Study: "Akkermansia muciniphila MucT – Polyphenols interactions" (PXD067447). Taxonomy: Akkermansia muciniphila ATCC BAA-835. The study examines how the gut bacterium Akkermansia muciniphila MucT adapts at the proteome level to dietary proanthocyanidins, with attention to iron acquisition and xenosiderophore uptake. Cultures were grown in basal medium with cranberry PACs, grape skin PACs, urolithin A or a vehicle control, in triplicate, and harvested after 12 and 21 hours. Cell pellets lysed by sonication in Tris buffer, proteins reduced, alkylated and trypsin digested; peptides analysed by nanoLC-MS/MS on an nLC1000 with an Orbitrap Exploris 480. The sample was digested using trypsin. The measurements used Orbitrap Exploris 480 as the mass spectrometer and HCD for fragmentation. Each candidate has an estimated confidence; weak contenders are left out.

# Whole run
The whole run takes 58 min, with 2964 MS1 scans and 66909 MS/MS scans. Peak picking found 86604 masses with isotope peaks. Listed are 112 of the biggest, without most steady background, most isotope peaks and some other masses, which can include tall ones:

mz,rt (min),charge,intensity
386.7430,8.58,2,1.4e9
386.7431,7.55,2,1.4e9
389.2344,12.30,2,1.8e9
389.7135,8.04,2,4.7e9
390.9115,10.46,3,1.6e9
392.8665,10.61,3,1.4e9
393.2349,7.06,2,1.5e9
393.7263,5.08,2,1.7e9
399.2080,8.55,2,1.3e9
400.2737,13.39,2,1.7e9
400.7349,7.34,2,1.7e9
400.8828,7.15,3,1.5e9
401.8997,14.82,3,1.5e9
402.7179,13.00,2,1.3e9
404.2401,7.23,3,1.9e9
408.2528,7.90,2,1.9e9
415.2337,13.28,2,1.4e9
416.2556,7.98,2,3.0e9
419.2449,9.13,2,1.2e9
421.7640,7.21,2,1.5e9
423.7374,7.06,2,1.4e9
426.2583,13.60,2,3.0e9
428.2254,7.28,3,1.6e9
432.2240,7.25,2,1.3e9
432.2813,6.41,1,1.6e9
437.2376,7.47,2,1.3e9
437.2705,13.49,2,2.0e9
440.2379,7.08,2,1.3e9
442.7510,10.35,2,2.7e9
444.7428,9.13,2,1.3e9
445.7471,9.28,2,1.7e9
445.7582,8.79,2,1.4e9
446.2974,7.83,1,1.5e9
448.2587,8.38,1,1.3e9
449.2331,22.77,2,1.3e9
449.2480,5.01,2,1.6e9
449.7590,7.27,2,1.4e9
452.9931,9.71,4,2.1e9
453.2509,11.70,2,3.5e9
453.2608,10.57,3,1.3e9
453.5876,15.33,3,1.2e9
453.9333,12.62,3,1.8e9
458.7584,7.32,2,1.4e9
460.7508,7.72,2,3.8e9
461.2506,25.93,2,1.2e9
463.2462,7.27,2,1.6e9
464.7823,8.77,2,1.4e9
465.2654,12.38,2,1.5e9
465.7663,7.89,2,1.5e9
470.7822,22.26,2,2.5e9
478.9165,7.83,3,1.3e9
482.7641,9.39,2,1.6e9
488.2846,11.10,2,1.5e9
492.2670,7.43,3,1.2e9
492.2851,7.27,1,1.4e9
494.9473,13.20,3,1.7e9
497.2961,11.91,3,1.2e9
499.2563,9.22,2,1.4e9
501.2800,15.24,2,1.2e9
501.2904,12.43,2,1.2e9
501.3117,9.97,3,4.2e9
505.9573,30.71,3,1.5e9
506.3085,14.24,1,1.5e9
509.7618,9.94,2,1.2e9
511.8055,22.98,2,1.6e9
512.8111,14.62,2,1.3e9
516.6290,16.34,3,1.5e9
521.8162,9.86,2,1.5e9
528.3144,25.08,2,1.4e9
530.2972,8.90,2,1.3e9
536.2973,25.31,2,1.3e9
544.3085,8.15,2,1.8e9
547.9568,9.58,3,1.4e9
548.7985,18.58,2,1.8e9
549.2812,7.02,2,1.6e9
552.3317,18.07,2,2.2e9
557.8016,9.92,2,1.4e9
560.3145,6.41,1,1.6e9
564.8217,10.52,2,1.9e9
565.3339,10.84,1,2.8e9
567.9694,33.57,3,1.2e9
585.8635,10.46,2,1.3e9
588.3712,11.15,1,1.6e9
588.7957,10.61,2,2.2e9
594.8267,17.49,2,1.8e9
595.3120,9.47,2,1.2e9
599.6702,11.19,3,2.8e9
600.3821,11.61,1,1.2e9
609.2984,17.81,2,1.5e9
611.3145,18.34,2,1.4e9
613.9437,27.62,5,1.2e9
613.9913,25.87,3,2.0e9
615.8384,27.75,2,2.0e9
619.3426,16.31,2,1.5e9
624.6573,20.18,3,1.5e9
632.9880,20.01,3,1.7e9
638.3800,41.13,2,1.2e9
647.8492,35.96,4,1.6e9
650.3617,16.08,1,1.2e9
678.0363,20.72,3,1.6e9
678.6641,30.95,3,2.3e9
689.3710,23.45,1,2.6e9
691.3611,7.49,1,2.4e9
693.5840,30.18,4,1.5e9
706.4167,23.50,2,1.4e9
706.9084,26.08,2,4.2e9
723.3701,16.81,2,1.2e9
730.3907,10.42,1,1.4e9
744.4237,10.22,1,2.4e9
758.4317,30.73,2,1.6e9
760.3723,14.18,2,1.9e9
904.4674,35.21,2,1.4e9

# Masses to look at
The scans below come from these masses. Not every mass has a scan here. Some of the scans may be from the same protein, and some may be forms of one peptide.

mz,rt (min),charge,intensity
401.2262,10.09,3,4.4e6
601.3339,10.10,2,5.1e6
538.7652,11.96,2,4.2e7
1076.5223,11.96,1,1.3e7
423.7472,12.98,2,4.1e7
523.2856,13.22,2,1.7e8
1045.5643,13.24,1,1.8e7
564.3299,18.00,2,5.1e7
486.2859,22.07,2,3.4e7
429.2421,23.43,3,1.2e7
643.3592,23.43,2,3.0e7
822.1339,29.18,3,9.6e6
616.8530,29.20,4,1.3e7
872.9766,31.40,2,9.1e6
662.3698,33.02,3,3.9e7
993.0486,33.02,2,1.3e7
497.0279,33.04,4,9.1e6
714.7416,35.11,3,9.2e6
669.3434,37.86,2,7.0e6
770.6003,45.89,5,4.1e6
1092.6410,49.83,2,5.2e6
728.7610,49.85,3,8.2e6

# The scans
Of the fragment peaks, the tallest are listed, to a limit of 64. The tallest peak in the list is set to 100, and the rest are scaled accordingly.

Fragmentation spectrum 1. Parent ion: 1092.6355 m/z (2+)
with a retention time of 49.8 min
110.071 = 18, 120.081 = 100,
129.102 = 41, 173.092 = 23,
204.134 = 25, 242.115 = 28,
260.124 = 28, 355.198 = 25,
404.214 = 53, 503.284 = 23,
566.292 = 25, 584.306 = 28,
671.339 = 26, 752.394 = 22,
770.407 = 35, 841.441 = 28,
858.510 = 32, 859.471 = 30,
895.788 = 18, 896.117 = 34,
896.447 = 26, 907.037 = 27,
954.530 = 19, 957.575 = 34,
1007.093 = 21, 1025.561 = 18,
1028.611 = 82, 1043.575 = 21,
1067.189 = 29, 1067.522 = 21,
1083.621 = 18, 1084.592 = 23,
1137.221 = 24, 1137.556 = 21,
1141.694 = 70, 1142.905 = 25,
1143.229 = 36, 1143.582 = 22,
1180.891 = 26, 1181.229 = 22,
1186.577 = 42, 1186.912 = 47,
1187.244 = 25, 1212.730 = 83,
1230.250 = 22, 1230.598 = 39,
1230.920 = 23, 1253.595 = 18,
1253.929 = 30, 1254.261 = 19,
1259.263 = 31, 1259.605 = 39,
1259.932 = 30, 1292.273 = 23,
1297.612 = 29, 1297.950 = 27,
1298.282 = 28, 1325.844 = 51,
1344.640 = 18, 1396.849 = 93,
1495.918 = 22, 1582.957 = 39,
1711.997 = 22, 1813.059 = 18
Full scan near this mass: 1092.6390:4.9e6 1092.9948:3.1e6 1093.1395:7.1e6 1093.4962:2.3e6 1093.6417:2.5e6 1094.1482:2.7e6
Peak labels: 1396.849 (y14); 1212.730 (y12); 1028.611 (y10); 1141.694 (y11); 404.214 (y4); 129.102 (y1-H2O); 1582.957 (y16); 770.407 (b9-H2O); 957.575 (y9); 858.510 (y8); 841.441 (b10-H2O); 260.124 (b3); 242.115 (b3-H2O); 584.306 (b7-H2O); 671.339 (b8-H2O); 204.134 (y2); 355.198 (b4-H2O); 173.092 (b2); 503.284 (y5); 1495.918 (y15); 1043.575 (b12); 954.530 (b11-H2O); 1083.621 (precursor-H2O++); 1025.561 (b12-H2O)
Best candidate: TASITGASVALAIAVNKLVAEGK
How sure: high

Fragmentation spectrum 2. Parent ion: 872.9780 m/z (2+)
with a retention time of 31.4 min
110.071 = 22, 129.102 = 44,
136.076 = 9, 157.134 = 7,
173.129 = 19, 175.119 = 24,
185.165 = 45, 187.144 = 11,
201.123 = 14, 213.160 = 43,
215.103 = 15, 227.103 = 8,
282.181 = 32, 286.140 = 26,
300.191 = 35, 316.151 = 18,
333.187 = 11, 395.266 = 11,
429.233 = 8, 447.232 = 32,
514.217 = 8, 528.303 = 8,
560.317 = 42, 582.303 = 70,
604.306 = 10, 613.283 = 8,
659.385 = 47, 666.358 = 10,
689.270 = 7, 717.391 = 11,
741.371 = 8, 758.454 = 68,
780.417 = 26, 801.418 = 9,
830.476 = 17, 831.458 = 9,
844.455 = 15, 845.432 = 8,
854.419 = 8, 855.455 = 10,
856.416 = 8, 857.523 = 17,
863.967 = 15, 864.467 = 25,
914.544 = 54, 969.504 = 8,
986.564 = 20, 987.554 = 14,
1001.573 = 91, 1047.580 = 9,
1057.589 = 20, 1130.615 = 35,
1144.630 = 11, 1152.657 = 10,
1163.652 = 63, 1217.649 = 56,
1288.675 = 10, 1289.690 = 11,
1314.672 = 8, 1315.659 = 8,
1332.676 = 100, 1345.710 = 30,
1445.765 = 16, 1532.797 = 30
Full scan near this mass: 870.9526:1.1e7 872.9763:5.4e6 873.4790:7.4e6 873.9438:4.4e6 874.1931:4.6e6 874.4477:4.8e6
Peak labels: 1332.676 (y13); 1001.573 (y10); 758.454 (y7); 1217.649 (y12); 914.544 (y9); 659.385 (y6); 185.165 (a2); 213.160 (b2); 560.317 (y5); 1130.615 (y11); 300.191 (b3); 282.181 (b3-H2O); 447.232 (y4); 1532.797 (y15); 864.467 (precursor-NH3++); 175.119 (y1); 173.129 (internal LS-CO); 316.151 (internal SID); 857.523 (y8); 1445.765 (y14); 863.967 (precursor-H2O++); 201.123 (internal LS); 395.266 (b4-H2O); 333.187 (y3); 1314.672 (y13-H2O); 528.303 (b5); 429.233 (internal LSID); 1315.659 (y13-NH3)
Best candidate: VLSIDSESGVVVLNTGR
How sure: high

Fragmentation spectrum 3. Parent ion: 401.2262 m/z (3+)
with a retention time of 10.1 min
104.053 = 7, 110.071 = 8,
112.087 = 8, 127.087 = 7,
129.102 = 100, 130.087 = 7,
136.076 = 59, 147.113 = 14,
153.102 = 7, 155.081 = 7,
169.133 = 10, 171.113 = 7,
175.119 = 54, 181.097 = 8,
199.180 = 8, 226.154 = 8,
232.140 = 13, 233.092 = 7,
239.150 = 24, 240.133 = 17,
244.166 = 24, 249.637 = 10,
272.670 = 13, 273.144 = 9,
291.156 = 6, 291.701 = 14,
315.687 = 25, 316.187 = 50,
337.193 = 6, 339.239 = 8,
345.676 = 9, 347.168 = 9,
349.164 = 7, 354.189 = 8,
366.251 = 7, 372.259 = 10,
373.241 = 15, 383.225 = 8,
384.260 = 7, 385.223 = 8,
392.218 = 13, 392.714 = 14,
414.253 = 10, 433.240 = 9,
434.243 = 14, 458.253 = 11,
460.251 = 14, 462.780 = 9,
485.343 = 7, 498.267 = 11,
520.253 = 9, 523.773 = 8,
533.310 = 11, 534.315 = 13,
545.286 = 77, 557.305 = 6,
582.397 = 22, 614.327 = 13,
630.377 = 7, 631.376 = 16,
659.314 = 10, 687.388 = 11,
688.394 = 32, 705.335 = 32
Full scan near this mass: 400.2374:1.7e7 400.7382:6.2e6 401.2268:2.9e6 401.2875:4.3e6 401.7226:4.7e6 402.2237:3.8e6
Peak labels: 175.119 (y1); 460.251 (y4); 614.327 (b6); 232.140 (y2); 347.168 (y3); 385.223 (b3); 112.087 (Imm-R-NH3); 557.305 (b5)
Best candidate: RDITAGKLDGR
How sure: fairly high

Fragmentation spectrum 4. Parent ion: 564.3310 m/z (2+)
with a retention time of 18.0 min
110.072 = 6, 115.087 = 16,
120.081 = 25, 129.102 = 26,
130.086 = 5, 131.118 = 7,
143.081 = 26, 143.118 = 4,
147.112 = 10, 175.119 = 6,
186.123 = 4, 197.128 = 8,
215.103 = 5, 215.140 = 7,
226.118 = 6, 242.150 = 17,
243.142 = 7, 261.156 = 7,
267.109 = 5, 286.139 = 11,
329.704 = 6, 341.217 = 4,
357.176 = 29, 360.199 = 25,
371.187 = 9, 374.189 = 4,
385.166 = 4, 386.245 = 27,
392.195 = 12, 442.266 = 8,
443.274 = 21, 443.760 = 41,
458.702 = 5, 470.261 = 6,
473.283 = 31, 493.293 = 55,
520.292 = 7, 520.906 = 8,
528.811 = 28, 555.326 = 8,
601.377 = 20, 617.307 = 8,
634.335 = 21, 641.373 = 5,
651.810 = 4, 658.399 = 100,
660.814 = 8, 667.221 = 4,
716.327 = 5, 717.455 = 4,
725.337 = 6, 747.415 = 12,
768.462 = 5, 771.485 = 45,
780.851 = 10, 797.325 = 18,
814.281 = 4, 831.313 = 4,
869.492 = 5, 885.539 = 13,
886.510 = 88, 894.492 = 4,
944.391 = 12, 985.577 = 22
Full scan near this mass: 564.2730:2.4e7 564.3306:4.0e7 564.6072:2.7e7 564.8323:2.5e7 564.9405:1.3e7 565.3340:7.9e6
Peak labels: 658.399 (y6); 886.510 (y8); 493.293 (y9++); 771.485 (y7); 443.760 (y8++); 473.283 (y4); 357.176 (b4); 528.811 (y10++); 386.245 (y7++); 143.081 (b2); 360.199 (y3); 985.577 (y9); 601.377 (y5); 242.150 (b3); 115.087 (a2); 286.139 (internal AVD); 555.326 (precursor-H2O++); 442.266 (a5); 175.119 (y1); 470.261 (b5); 329.704 (y6++); 768.462 (b8); 641.373 (y6-NH3); 869.492 (y8-NH3); 215.103 (internal VD); 186.123 (internal GK)
Best candidate: AAVDLGKIGQR
How sure: high
Likely co-fragmented peptide: IQEHDCAFINKMNK, 3+, precursor 564.27. Ions: 147.112 (y1); 261.156 (y2); 392.195 (y3); 520.292 (y4); 634.335 (y5); 747.415 (y6); 797.325 (b7); 894.492 (y7); 944.391 (b8)

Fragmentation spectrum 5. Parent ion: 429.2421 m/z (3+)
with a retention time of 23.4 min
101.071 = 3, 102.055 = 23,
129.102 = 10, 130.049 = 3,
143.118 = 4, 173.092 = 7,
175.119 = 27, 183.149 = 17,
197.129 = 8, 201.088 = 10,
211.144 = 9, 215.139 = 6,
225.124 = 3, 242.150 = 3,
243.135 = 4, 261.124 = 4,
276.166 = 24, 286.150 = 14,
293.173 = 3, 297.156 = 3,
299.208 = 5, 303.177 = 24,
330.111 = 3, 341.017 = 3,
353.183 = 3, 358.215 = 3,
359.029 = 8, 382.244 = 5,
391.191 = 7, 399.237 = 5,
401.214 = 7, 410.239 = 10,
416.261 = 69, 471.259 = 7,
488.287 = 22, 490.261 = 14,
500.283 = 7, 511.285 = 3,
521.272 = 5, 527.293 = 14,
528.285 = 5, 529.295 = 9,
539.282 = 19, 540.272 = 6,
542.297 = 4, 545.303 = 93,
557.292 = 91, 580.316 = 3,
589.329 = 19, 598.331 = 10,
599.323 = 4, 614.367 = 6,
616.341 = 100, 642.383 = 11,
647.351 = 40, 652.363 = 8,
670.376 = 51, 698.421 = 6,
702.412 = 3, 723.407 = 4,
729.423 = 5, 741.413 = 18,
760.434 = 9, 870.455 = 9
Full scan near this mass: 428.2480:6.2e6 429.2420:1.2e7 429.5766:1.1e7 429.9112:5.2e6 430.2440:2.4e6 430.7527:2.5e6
Peak labels: 616.341 (y5); 545.303 (y4); 557.292 (b5); 416.261 (y3); 670.376 (b6); 175.119 (y1); 303.177 (y2); 102.055 (Imm-E); 539.282 (b5-H2O); 741.413 (b7); 527.293 (y4-H2O); 286.150 (y2-NH3); 642.383 (a6); 410.239 (b4-H2O); 201.088 (internal AE); 598.331 (y5-H2O); 870.455 (b8); 529.295 (a5); 652.363 (b6-H2O); 173.092 (internal AE-CO); 215.139 (internal LE-CO); 299.208 (b3); 729.423 (y6); 399.237 (y3-NH3); 243.135 (internal LE); 723.407 (b7-H2O); 242.150 (internal LQ); 101.071 (Imm-Q); 225.124 (internal LE-H2O)
Best candidate: KGLEEIAELQR
How sure: high
Likely co-fragmented peptide: KVPYPLVVDTR, 3+, precursor 429.59. Ions: 276.166 (y2); 391.191 (y3); 488.287 (b4); 490.261 (y4); 589.329 (y5); 698.421 (b6); 702.412 (y6)

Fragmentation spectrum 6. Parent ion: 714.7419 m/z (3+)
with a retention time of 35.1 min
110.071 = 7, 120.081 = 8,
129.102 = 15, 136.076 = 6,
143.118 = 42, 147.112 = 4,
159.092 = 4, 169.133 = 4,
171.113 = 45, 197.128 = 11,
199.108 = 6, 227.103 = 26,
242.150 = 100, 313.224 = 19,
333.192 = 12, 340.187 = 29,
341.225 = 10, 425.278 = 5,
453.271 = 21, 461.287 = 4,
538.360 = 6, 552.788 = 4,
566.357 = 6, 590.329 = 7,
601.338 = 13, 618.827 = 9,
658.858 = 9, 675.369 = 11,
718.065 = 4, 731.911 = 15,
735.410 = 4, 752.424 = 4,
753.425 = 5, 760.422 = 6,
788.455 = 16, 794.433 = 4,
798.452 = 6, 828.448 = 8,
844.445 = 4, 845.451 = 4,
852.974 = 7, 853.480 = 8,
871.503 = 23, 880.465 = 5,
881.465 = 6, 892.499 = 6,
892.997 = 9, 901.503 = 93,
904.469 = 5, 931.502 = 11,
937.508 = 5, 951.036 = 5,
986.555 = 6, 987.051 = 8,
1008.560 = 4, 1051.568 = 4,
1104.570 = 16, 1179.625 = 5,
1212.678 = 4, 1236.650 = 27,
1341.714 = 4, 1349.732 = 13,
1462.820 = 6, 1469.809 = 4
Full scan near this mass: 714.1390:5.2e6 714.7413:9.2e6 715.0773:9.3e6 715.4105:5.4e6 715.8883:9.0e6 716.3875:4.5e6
Peak labels: 242.150 (b3); 901.503 (y16++); 171.113 (b2); 143.118 (a2); 340.187 (internal PEI); 1236.650 (y11); 227.103 (internal PE); 871.503 (y7); 453.271 (internal PEIL); 788.455 (y14++); 129.102 (y1-H2O); 731.911 (y13++); 1349.732 (y12); 333.192 (y2); 197.128 (internal VP); 675.369 (y12++); 618.827 (y11++); 892.997 (y16-H2O++ 13C); 987.051 (y18++ 13C); 853.480 (y15++ 13C); 590.329 (y4); 110.071 (Imm-H); 852.974 (y15++); 199.108 (internal PE-CO); 1462.820 (y13); 986.555 (y18++); 566.357 (internal PEILL); 892.499 (y16-H2O++); 951.036 (y17++); 1179.625 (y10); 461.287 (y3); 1008.560 (y8); 169.133 (internal VP-CO); 147.112 (y1); 159.092 (Imm-W)
Best candidate: GLAVPEILLGGNHPAIEKWK
How sure: high

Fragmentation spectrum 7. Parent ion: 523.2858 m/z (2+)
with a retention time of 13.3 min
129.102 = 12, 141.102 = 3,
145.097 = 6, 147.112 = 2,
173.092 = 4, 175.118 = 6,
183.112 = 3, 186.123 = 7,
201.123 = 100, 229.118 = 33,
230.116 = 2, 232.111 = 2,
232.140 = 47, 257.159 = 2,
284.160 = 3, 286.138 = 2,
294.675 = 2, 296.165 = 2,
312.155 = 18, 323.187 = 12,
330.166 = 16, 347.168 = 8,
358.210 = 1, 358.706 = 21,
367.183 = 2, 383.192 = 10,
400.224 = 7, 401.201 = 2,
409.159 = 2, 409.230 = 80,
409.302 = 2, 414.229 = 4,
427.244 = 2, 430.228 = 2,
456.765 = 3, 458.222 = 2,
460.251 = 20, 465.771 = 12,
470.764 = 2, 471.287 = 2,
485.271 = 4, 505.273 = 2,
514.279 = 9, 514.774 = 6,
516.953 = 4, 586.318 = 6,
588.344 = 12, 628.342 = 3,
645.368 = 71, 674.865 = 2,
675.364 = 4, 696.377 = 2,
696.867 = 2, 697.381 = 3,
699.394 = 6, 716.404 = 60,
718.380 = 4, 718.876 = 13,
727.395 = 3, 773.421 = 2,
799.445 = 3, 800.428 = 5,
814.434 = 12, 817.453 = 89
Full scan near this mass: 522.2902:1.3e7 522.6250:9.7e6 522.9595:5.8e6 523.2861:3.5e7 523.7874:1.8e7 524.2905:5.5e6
Against scan 3, the neutral mass is about 156.10 Da lighter. The peaks in common include that scan's y1, y2, y3 and y4. Moved by the same mass: scan 3's b3 to 229.118 (b2 here), b5 to 401.201 (b4 here), b6 to 458.222 (b5 here).
Peak labels: 201.123 (a2); 817.453 (y8); 409.230 (y8++); 645.368 (y6); 716.404 (y7); 232.140 (y2); 229.118 (b2); 358.706 (y7++); 460.251 (y4); 312.155 (b3-H2O); 330.166 (b3); 814.434 (b8); 465.771 (y9++); 323.187 (y6++); 588.344 (y5); 383.192 (b4-H2O); 514.279 (precursor-H2O++); 347.168 (y3); 400.224 (y8-H2O++); 186.123 (internal GK); 145.097 (internal TA-CO); 586.318 (b6); 175.118 (y1); 514.774 (precursor-NH3++); 800.428 (y8-NH3); 173.092 (internal TA); 628.342 (y6-NH3); 456.765 (y9-H2O++); 799.445 (y8-H2O); 257.159 (internal AGK); 458.222 (b5); 286.138 (internal LDG); 401.201 (b4); 294.675 (y5++); 430.228 (a5); 358.210 (internal TAGK)
Best candidate: DITAGKLDGR
How sure: high

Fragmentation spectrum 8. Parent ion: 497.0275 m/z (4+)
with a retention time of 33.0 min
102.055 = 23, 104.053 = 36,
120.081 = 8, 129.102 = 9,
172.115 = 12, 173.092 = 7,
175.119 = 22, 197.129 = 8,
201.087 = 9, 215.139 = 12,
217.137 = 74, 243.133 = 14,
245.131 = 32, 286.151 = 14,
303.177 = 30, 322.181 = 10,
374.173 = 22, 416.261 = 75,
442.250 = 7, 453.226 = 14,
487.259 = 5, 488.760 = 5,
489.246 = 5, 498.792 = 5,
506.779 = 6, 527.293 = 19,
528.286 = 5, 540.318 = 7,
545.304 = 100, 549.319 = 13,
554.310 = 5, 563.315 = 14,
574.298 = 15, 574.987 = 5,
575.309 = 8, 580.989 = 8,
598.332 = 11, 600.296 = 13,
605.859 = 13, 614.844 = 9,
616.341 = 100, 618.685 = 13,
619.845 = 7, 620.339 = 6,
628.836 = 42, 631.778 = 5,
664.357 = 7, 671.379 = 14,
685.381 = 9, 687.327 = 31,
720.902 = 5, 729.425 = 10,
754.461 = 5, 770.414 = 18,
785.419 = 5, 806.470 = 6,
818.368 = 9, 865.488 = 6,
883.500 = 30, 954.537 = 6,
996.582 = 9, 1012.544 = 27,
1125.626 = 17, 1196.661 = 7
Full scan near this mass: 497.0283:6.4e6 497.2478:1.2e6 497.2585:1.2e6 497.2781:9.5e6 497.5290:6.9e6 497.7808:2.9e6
Against scan 5, the neutral mass is about 699.38 Da heavier. Recurring here: that scan's y1, y2, y3, y4, y5 and y6.
Peak labels: 616.341 (y5); 545.304 (y4); 416.261 (y3); 217.137 (a2); 628.836 (b11++); 104.053 (Imm-M); 245.131 (b2); 303.177 (y2); 102.055 (Imm-E); 175.119 (y1); 374.173 (b3); 527.293 (y4-H2O); 286.151 (y2-NH3); 243.133 (internal LE); 618.685 (y16+++); 215.139 (internal LE-CO); 598.332 (y5-H2O); 729.425 (y6); 685.381 (b12++); 201.087 (internal AE); 580.989 (y15+++); 173.092 (internal AE-CO); 785.419 (b14++); 720.902 (b13++); 487.259 (b4)
Best candidate: MLELGRKGLEEIAELQR
How sure: high

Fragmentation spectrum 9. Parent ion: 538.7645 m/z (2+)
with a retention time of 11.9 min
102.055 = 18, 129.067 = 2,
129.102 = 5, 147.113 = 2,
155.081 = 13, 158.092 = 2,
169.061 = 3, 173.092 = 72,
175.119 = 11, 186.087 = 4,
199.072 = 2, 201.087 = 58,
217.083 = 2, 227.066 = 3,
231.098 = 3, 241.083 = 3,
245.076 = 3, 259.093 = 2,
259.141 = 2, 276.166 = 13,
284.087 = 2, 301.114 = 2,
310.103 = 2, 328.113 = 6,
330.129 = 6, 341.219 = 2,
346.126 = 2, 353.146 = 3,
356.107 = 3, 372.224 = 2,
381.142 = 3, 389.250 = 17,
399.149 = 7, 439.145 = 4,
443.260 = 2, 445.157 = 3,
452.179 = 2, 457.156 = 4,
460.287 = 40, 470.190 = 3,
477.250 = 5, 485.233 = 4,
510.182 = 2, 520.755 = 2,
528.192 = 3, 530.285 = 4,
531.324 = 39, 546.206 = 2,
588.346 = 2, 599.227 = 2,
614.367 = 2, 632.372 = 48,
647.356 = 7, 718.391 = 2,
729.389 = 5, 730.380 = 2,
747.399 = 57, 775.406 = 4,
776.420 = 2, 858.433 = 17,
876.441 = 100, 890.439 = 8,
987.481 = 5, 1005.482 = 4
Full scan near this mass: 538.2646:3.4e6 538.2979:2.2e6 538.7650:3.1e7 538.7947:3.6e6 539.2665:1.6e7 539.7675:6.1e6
Peak labels: 876.441 (y8); 173.092 (a2); 201.087 (b2); 747.399 (y7); 632.372 (y6); 460.287 (y4); 531.324 (y5); 102.055 (Imm-E); 389.250 (y3); 858.433 (y8-H2O); 276.166 (y2); 175.119 (y1); 330.129 (b3); 328.113 (internal EDT-H2O); 987.481 (y9-H2O); 729.389 (y7-H2O); 1005.482 (y9); 241.083 (internal EE-H2O); 445.157 (b4); 245.076 (internal ED); 227.066 (internal ED-H2O); 231.098 (internal EE-CO); 528.192 (b5-H2O); 259.093 (internal EE); 372.224 (y3-NH3); 346.126 (internal EDT); 443.260 (y4-NH3); 259.141 (y2-NH3); 599.227 (b6-H2O); 614.367 (y6-H2O); 217.083 (internal DT); 546.206 (b5); 158.092 (y1-NH3); 199.072 (internal DT-H2O)
Best candidate: AEEDTAALTR
How sure: high

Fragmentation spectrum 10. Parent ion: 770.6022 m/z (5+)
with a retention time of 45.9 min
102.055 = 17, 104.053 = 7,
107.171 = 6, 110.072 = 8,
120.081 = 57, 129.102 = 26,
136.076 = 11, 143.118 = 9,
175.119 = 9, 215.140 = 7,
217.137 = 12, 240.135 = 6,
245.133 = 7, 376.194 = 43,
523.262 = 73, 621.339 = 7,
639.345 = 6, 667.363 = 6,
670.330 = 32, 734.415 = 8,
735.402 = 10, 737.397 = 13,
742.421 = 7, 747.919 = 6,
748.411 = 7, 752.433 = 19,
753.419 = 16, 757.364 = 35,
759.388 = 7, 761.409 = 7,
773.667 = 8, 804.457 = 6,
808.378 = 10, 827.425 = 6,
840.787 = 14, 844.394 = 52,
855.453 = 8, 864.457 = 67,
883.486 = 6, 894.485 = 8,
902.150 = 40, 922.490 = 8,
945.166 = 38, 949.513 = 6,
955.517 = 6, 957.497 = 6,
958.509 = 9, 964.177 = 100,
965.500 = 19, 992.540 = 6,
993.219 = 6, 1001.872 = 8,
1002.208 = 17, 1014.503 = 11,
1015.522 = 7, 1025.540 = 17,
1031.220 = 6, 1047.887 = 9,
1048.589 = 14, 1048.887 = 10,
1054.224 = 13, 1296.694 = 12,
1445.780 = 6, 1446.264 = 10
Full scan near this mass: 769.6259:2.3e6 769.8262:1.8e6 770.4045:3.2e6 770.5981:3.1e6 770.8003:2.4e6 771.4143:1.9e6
Peak labels: 964.177 (b27+++); 523.262 (y5); 864.457 (b24+++); 120.081 (Imm-F); 844.394 (y8); 376.194 (y4); 902.150 (b25+++); 945.166 (b26+++); 757.364 (y7); 670.330 (y6); 1002.208 (b28+++ 13C); 102.055 (Imm-E); 840.787 (b23+++); 1014.503 (y10); 175.119 (y1); 1001.872 (b28+++); 804.457 (b14++); 747.919 (b13++); 957.497 (y9)
Best candidate: KGLEEIAELQRQVIAEEDRPSAGALEGLSSFFGSGR via the M+2 peak
How sure: fairly high

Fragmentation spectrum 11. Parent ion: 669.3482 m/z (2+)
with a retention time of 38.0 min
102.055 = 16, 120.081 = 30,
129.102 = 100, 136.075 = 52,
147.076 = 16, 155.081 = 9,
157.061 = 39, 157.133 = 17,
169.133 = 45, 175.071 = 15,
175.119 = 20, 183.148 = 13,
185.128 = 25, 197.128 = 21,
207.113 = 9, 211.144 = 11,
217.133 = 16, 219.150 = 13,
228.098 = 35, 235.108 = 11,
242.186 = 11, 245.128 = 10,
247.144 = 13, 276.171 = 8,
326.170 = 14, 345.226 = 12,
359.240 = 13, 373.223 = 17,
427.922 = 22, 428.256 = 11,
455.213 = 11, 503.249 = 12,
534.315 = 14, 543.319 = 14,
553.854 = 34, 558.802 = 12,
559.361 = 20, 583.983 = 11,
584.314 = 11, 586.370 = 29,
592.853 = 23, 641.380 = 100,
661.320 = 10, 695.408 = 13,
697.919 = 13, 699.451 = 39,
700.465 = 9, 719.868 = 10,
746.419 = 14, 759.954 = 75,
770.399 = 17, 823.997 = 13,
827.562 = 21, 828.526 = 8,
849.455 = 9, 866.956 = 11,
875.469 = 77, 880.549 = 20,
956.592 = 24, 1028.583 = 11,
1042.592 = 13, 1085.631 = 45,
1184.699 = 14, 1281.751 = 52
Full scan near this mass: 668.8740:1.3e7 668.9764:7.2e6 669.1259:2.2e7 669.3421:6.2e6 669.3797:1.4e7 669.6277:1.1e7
Peak labels: nothing assigned
Best candidate: unassigned
Several fragments fit a peptide of similar m/z: SSAPFKPLYESALPVEEKLNIIAR, 4+, precursor 668.87. Ions: 175.071 (b2); 175.119 (y1); 359.240 (y3); 586.370 (y5); 699.451 (y6); 956.592 (y8); 1085.631 (y9); 1184.699 (y10); 1281.751 (y11)

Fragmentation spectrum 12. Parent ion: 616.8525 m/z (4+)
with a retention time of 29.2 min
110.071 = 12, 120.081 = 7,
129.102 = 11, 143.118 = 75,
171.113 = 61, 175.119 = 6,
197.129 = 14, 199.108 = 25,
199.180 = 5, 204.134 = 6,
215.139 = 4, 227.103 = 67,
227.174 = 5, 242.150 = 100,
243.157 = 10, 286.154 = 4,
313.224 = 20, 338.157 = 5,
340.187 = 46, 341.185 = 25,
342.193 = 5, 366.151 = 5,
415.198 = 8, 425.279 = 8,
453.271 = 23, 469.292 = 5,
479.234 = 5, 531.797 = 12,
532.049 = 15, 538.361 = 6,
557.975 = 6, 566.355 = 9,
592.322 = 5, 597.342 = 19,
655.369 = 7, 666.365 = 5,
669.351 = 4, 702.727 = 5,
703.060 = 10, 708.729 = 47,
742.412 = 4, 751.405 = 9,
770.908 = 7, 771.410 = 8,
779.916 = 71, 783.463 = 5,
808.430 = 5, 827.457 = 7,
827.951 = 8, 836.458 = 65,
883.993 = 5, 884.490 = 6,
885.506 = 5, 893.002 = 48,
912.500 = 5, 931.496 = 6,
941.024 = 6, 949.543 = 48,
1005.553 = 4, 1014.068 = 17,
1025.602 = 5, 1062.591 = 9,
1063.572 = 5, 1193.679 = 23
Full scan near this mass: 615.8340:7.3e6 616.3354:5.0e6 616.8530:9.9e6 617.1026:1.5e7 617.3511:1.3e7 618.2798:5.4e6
Compared with scan 6, the neutral mass is about 322.18 Da heavier. Recurring here: that scan's b2 and b3. Moved by the same mass: that scan's y1 to 469.292 (y4 here), y2 to 655.369 (y5 here), y3 to 783.463 (y6 here), y4 to 912.500 (y7 here), y7 to 1193.679 (y10 here).
Peak labels: 242.150 (b3); 143.118 (a2); 779.916 (y14++); 227.103 (internal PE); 836.458 (y15++); 171.113 (b2); 893.002 (y16++); 949.543 (y17++); 708.729 (b20+++); 340.187 (internal PEI); 199.108 (internal PE-CO); 1193.679 (y10); 453.271 (internal PEIL); 597.342 (y10++); 1014.068 (y18++); 197.129 (internal VP); 110.071 (Imm-H); 129.102 (y1-H2O); 751.405 (y13++); 566.355 (internal PEILL); 1062.591 (b20++); 771.410 (y14-NH3++); 827.951 (y15-NH3++); 655.369 (y5); 827.457 (y15-H2O++); 770.908 (y14-H2O++); 557.975 (y15+++); 941.024 (y17-NH3++); 204.134 (y2); 884.490 (y16-NH3++); 199.180 (internal IL-CO); 469.292 (y4); 366.151 (internal GGNH); 912.500 (y7); 227.174 (internal IL); 783.463 (y6); 883.993 (y16-H2O++); 1005.553 (y18-NH3++)
Best candidate: GLAVPEILLGGNHPAIEKWKHGK
How sure: high

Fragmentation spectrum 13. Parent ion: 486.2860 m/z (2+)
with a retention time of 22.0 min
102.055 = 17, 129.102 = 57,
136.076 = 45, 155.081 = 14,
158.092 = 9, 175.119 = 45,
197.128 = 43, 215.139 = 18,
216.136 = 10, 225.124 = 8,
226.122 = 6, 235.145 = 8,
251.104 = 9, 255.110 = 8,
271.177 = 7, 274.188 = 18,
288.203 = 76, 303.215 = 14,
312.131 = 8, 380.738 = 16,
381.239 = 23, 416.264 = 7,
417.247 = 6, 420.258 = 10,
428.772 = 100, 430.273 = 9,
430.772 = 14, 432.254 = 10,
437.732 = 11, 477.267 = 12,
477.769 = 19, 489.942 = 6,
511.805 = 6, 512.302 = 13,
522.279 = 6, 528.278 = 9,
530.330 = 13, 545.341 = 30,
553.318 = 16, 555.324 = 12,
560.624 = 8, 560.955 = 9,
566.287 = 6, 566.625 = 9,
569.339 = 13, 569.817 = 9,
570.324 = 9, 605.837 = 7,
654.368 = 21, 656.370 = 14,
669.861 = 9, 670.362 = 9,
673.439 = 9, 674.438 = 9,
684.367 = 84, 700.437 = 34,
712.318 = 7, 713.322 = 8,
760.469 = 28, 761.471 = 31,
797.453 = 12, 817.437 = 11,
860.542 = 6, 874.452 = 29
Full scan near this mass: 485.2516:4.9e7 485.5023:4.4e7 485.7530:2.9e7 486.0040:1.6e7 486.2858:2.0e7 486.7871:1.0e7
Peak labels: 428.772 (y7++); 684.367 (b6); 288.203 (y2); 175.119 (y1); 700.437 (y6); 477.769 (precursor-NH3++); 102.055 (Imm-E); 656.370 (a6); 530.330 (y4); 555.324 (b5); 797.453 (b7); 420.258 (y7-NH3++); 158.092 (y1-NH3); 312.131 (b3-NH3); 255.110 (b2-NH3); 271.177 (y2-NH3); 417.247 (y3)
Best candidate: DRGLLEIR
How sure: high
Likely co-fragmented peptide: ELDDKEADYVSKLEKR, 4+, precursor 485.25. Ions: 303.215 (y2); 432.254 (y3); 545.341 (y4); 673.439 (y5); 760.469 (y6)

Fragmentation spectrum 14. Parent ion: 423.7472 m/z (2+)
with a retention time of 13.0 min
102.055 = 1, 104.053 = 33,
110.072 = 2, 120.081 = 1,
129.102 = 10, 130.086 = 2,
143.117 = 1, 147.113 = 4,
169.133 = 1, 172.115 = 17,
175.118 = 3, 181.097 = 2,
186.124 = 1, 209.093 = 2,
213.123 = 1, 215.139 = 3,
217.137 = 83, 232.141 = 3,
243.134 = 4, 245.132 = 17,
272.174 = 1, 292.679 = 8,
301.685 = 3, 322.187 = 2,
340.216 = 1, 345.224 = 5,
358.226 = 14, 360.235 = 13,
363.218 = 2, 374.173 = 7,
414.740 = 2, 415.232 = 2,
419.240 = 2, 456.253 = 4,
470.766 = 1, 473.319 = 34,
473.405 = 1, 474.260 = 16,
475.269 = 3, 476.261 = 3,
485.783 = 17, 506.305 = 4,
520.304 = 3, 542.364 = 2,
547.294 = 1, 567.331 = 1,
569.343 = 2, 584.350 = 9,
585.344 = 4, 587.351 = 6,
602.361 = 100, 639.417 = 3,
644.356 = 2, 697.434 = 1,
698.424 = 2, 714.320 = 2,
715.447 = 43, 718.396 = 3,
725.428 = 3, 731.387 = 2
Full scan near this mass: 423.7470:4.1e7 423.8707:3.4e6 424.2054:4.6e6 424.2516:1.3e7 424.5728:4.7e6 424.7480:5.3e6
Peak labels: 602.361 (y5); 217.137 (a2); 715.447 (y6); 473.319 (y4); 104.053 (Imm-M); 245.132 (b2); 358.226 (y6++); 360.235 (y3); 129.102 (y1-H2O); 584.350 (y5-H2O); 292.679 (y5-H2O++); 374.173 (b3); 147.113 (y1); 456.253 (internal ELGR); 243.134 (internal LE); 215.139 (internal LE-CO); 301.685 (y5++); 130.086 (y1-NH3); 415.232 (precursor-NH3++); 414.740 (precursor-H2O++); 698.424 (y6-NH3); 697.434 (y6-H2O); 102.055 (Imm-E)
Best candidate: MLELGRK
How sure: high

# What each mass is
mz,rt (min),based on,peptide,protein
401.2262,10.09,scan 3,RDITAGKLDGR,rph
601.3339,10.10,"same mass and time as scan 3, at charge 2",RDITAGKLDGR,rph
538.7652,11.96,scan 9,AEEDTAALTR,Uncharacterized protein (B2UMT5)
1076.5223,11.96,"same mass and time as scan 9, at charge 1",AEEDTAALTR,Uncharacterized protein (B2UMT5)
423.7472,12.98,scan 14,MLELGRK,rph
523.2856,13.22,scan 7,DITAGKLDGR,rph
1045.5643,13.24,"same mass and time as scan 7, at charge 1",DITAGKLDGR,rph
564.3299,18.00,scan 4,AAVDLGKIGQR,rph
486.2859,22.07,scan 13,DRGLLEIR,trmD
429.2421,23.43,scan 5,KGLEEIAELQR,rph
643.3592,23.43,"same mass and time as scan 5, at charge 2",KGLEEIAELQR,rph
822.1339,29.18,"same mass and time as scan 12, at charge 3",GLAVPEILLGGNHPAIEKWKHGK,trmD
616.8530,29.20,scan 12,GLAVPEILLGGNHPAIEKWKHGK,trmD
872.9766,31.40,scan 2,VLSIDSESGVVVLNTGR,Uncharacterized protein (B2UMT5)
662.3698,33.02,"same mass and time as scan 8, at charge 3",MLELGRKGLEEIAELQR,rph
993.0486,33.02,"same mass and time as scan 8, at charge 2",MLELGRKGLEEIAELQR,rph
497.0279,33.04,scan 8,MLELGRKGLEEIAELQR,rph
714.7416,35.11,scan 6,GLAVPEILLGGNHPAIEKWK,trmD
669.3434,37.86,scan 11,not assigned,-
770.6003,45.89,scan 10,KGLEEIAELQRQVIAEEDRPSAGALEGLSSFFGSGR via the M+2 peak,rph
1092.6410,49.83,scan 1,TASITGASVALAIAVNKLVAEGK,rph
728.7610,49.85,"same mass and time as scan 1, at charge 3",TASITGASVALAIAVNKLVAEGK,rph

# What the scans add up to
- Scans 1, 3, 4, 5, 7, 8, 10 and 14: 8 peptides of Ribonuclease PH (rph, B2UNC2). These scans cover residues 88-98, 112-122, 139-161 and 229-270 of its 270 residues.
- Scans 2 and 9: 2 peptides of Uncharacterized protein (Amuc_0299, B2UMT5). These scans cover residues 25-34 and 162-178 of its 236 residues.
- Scans 6, 12 and 13: 3 peptides of tRNA (guanine-N(1)-)-methyltransferase (trmD, B2UMD8). These scans cover residues 31-38 and 191-213 of its 239 residues.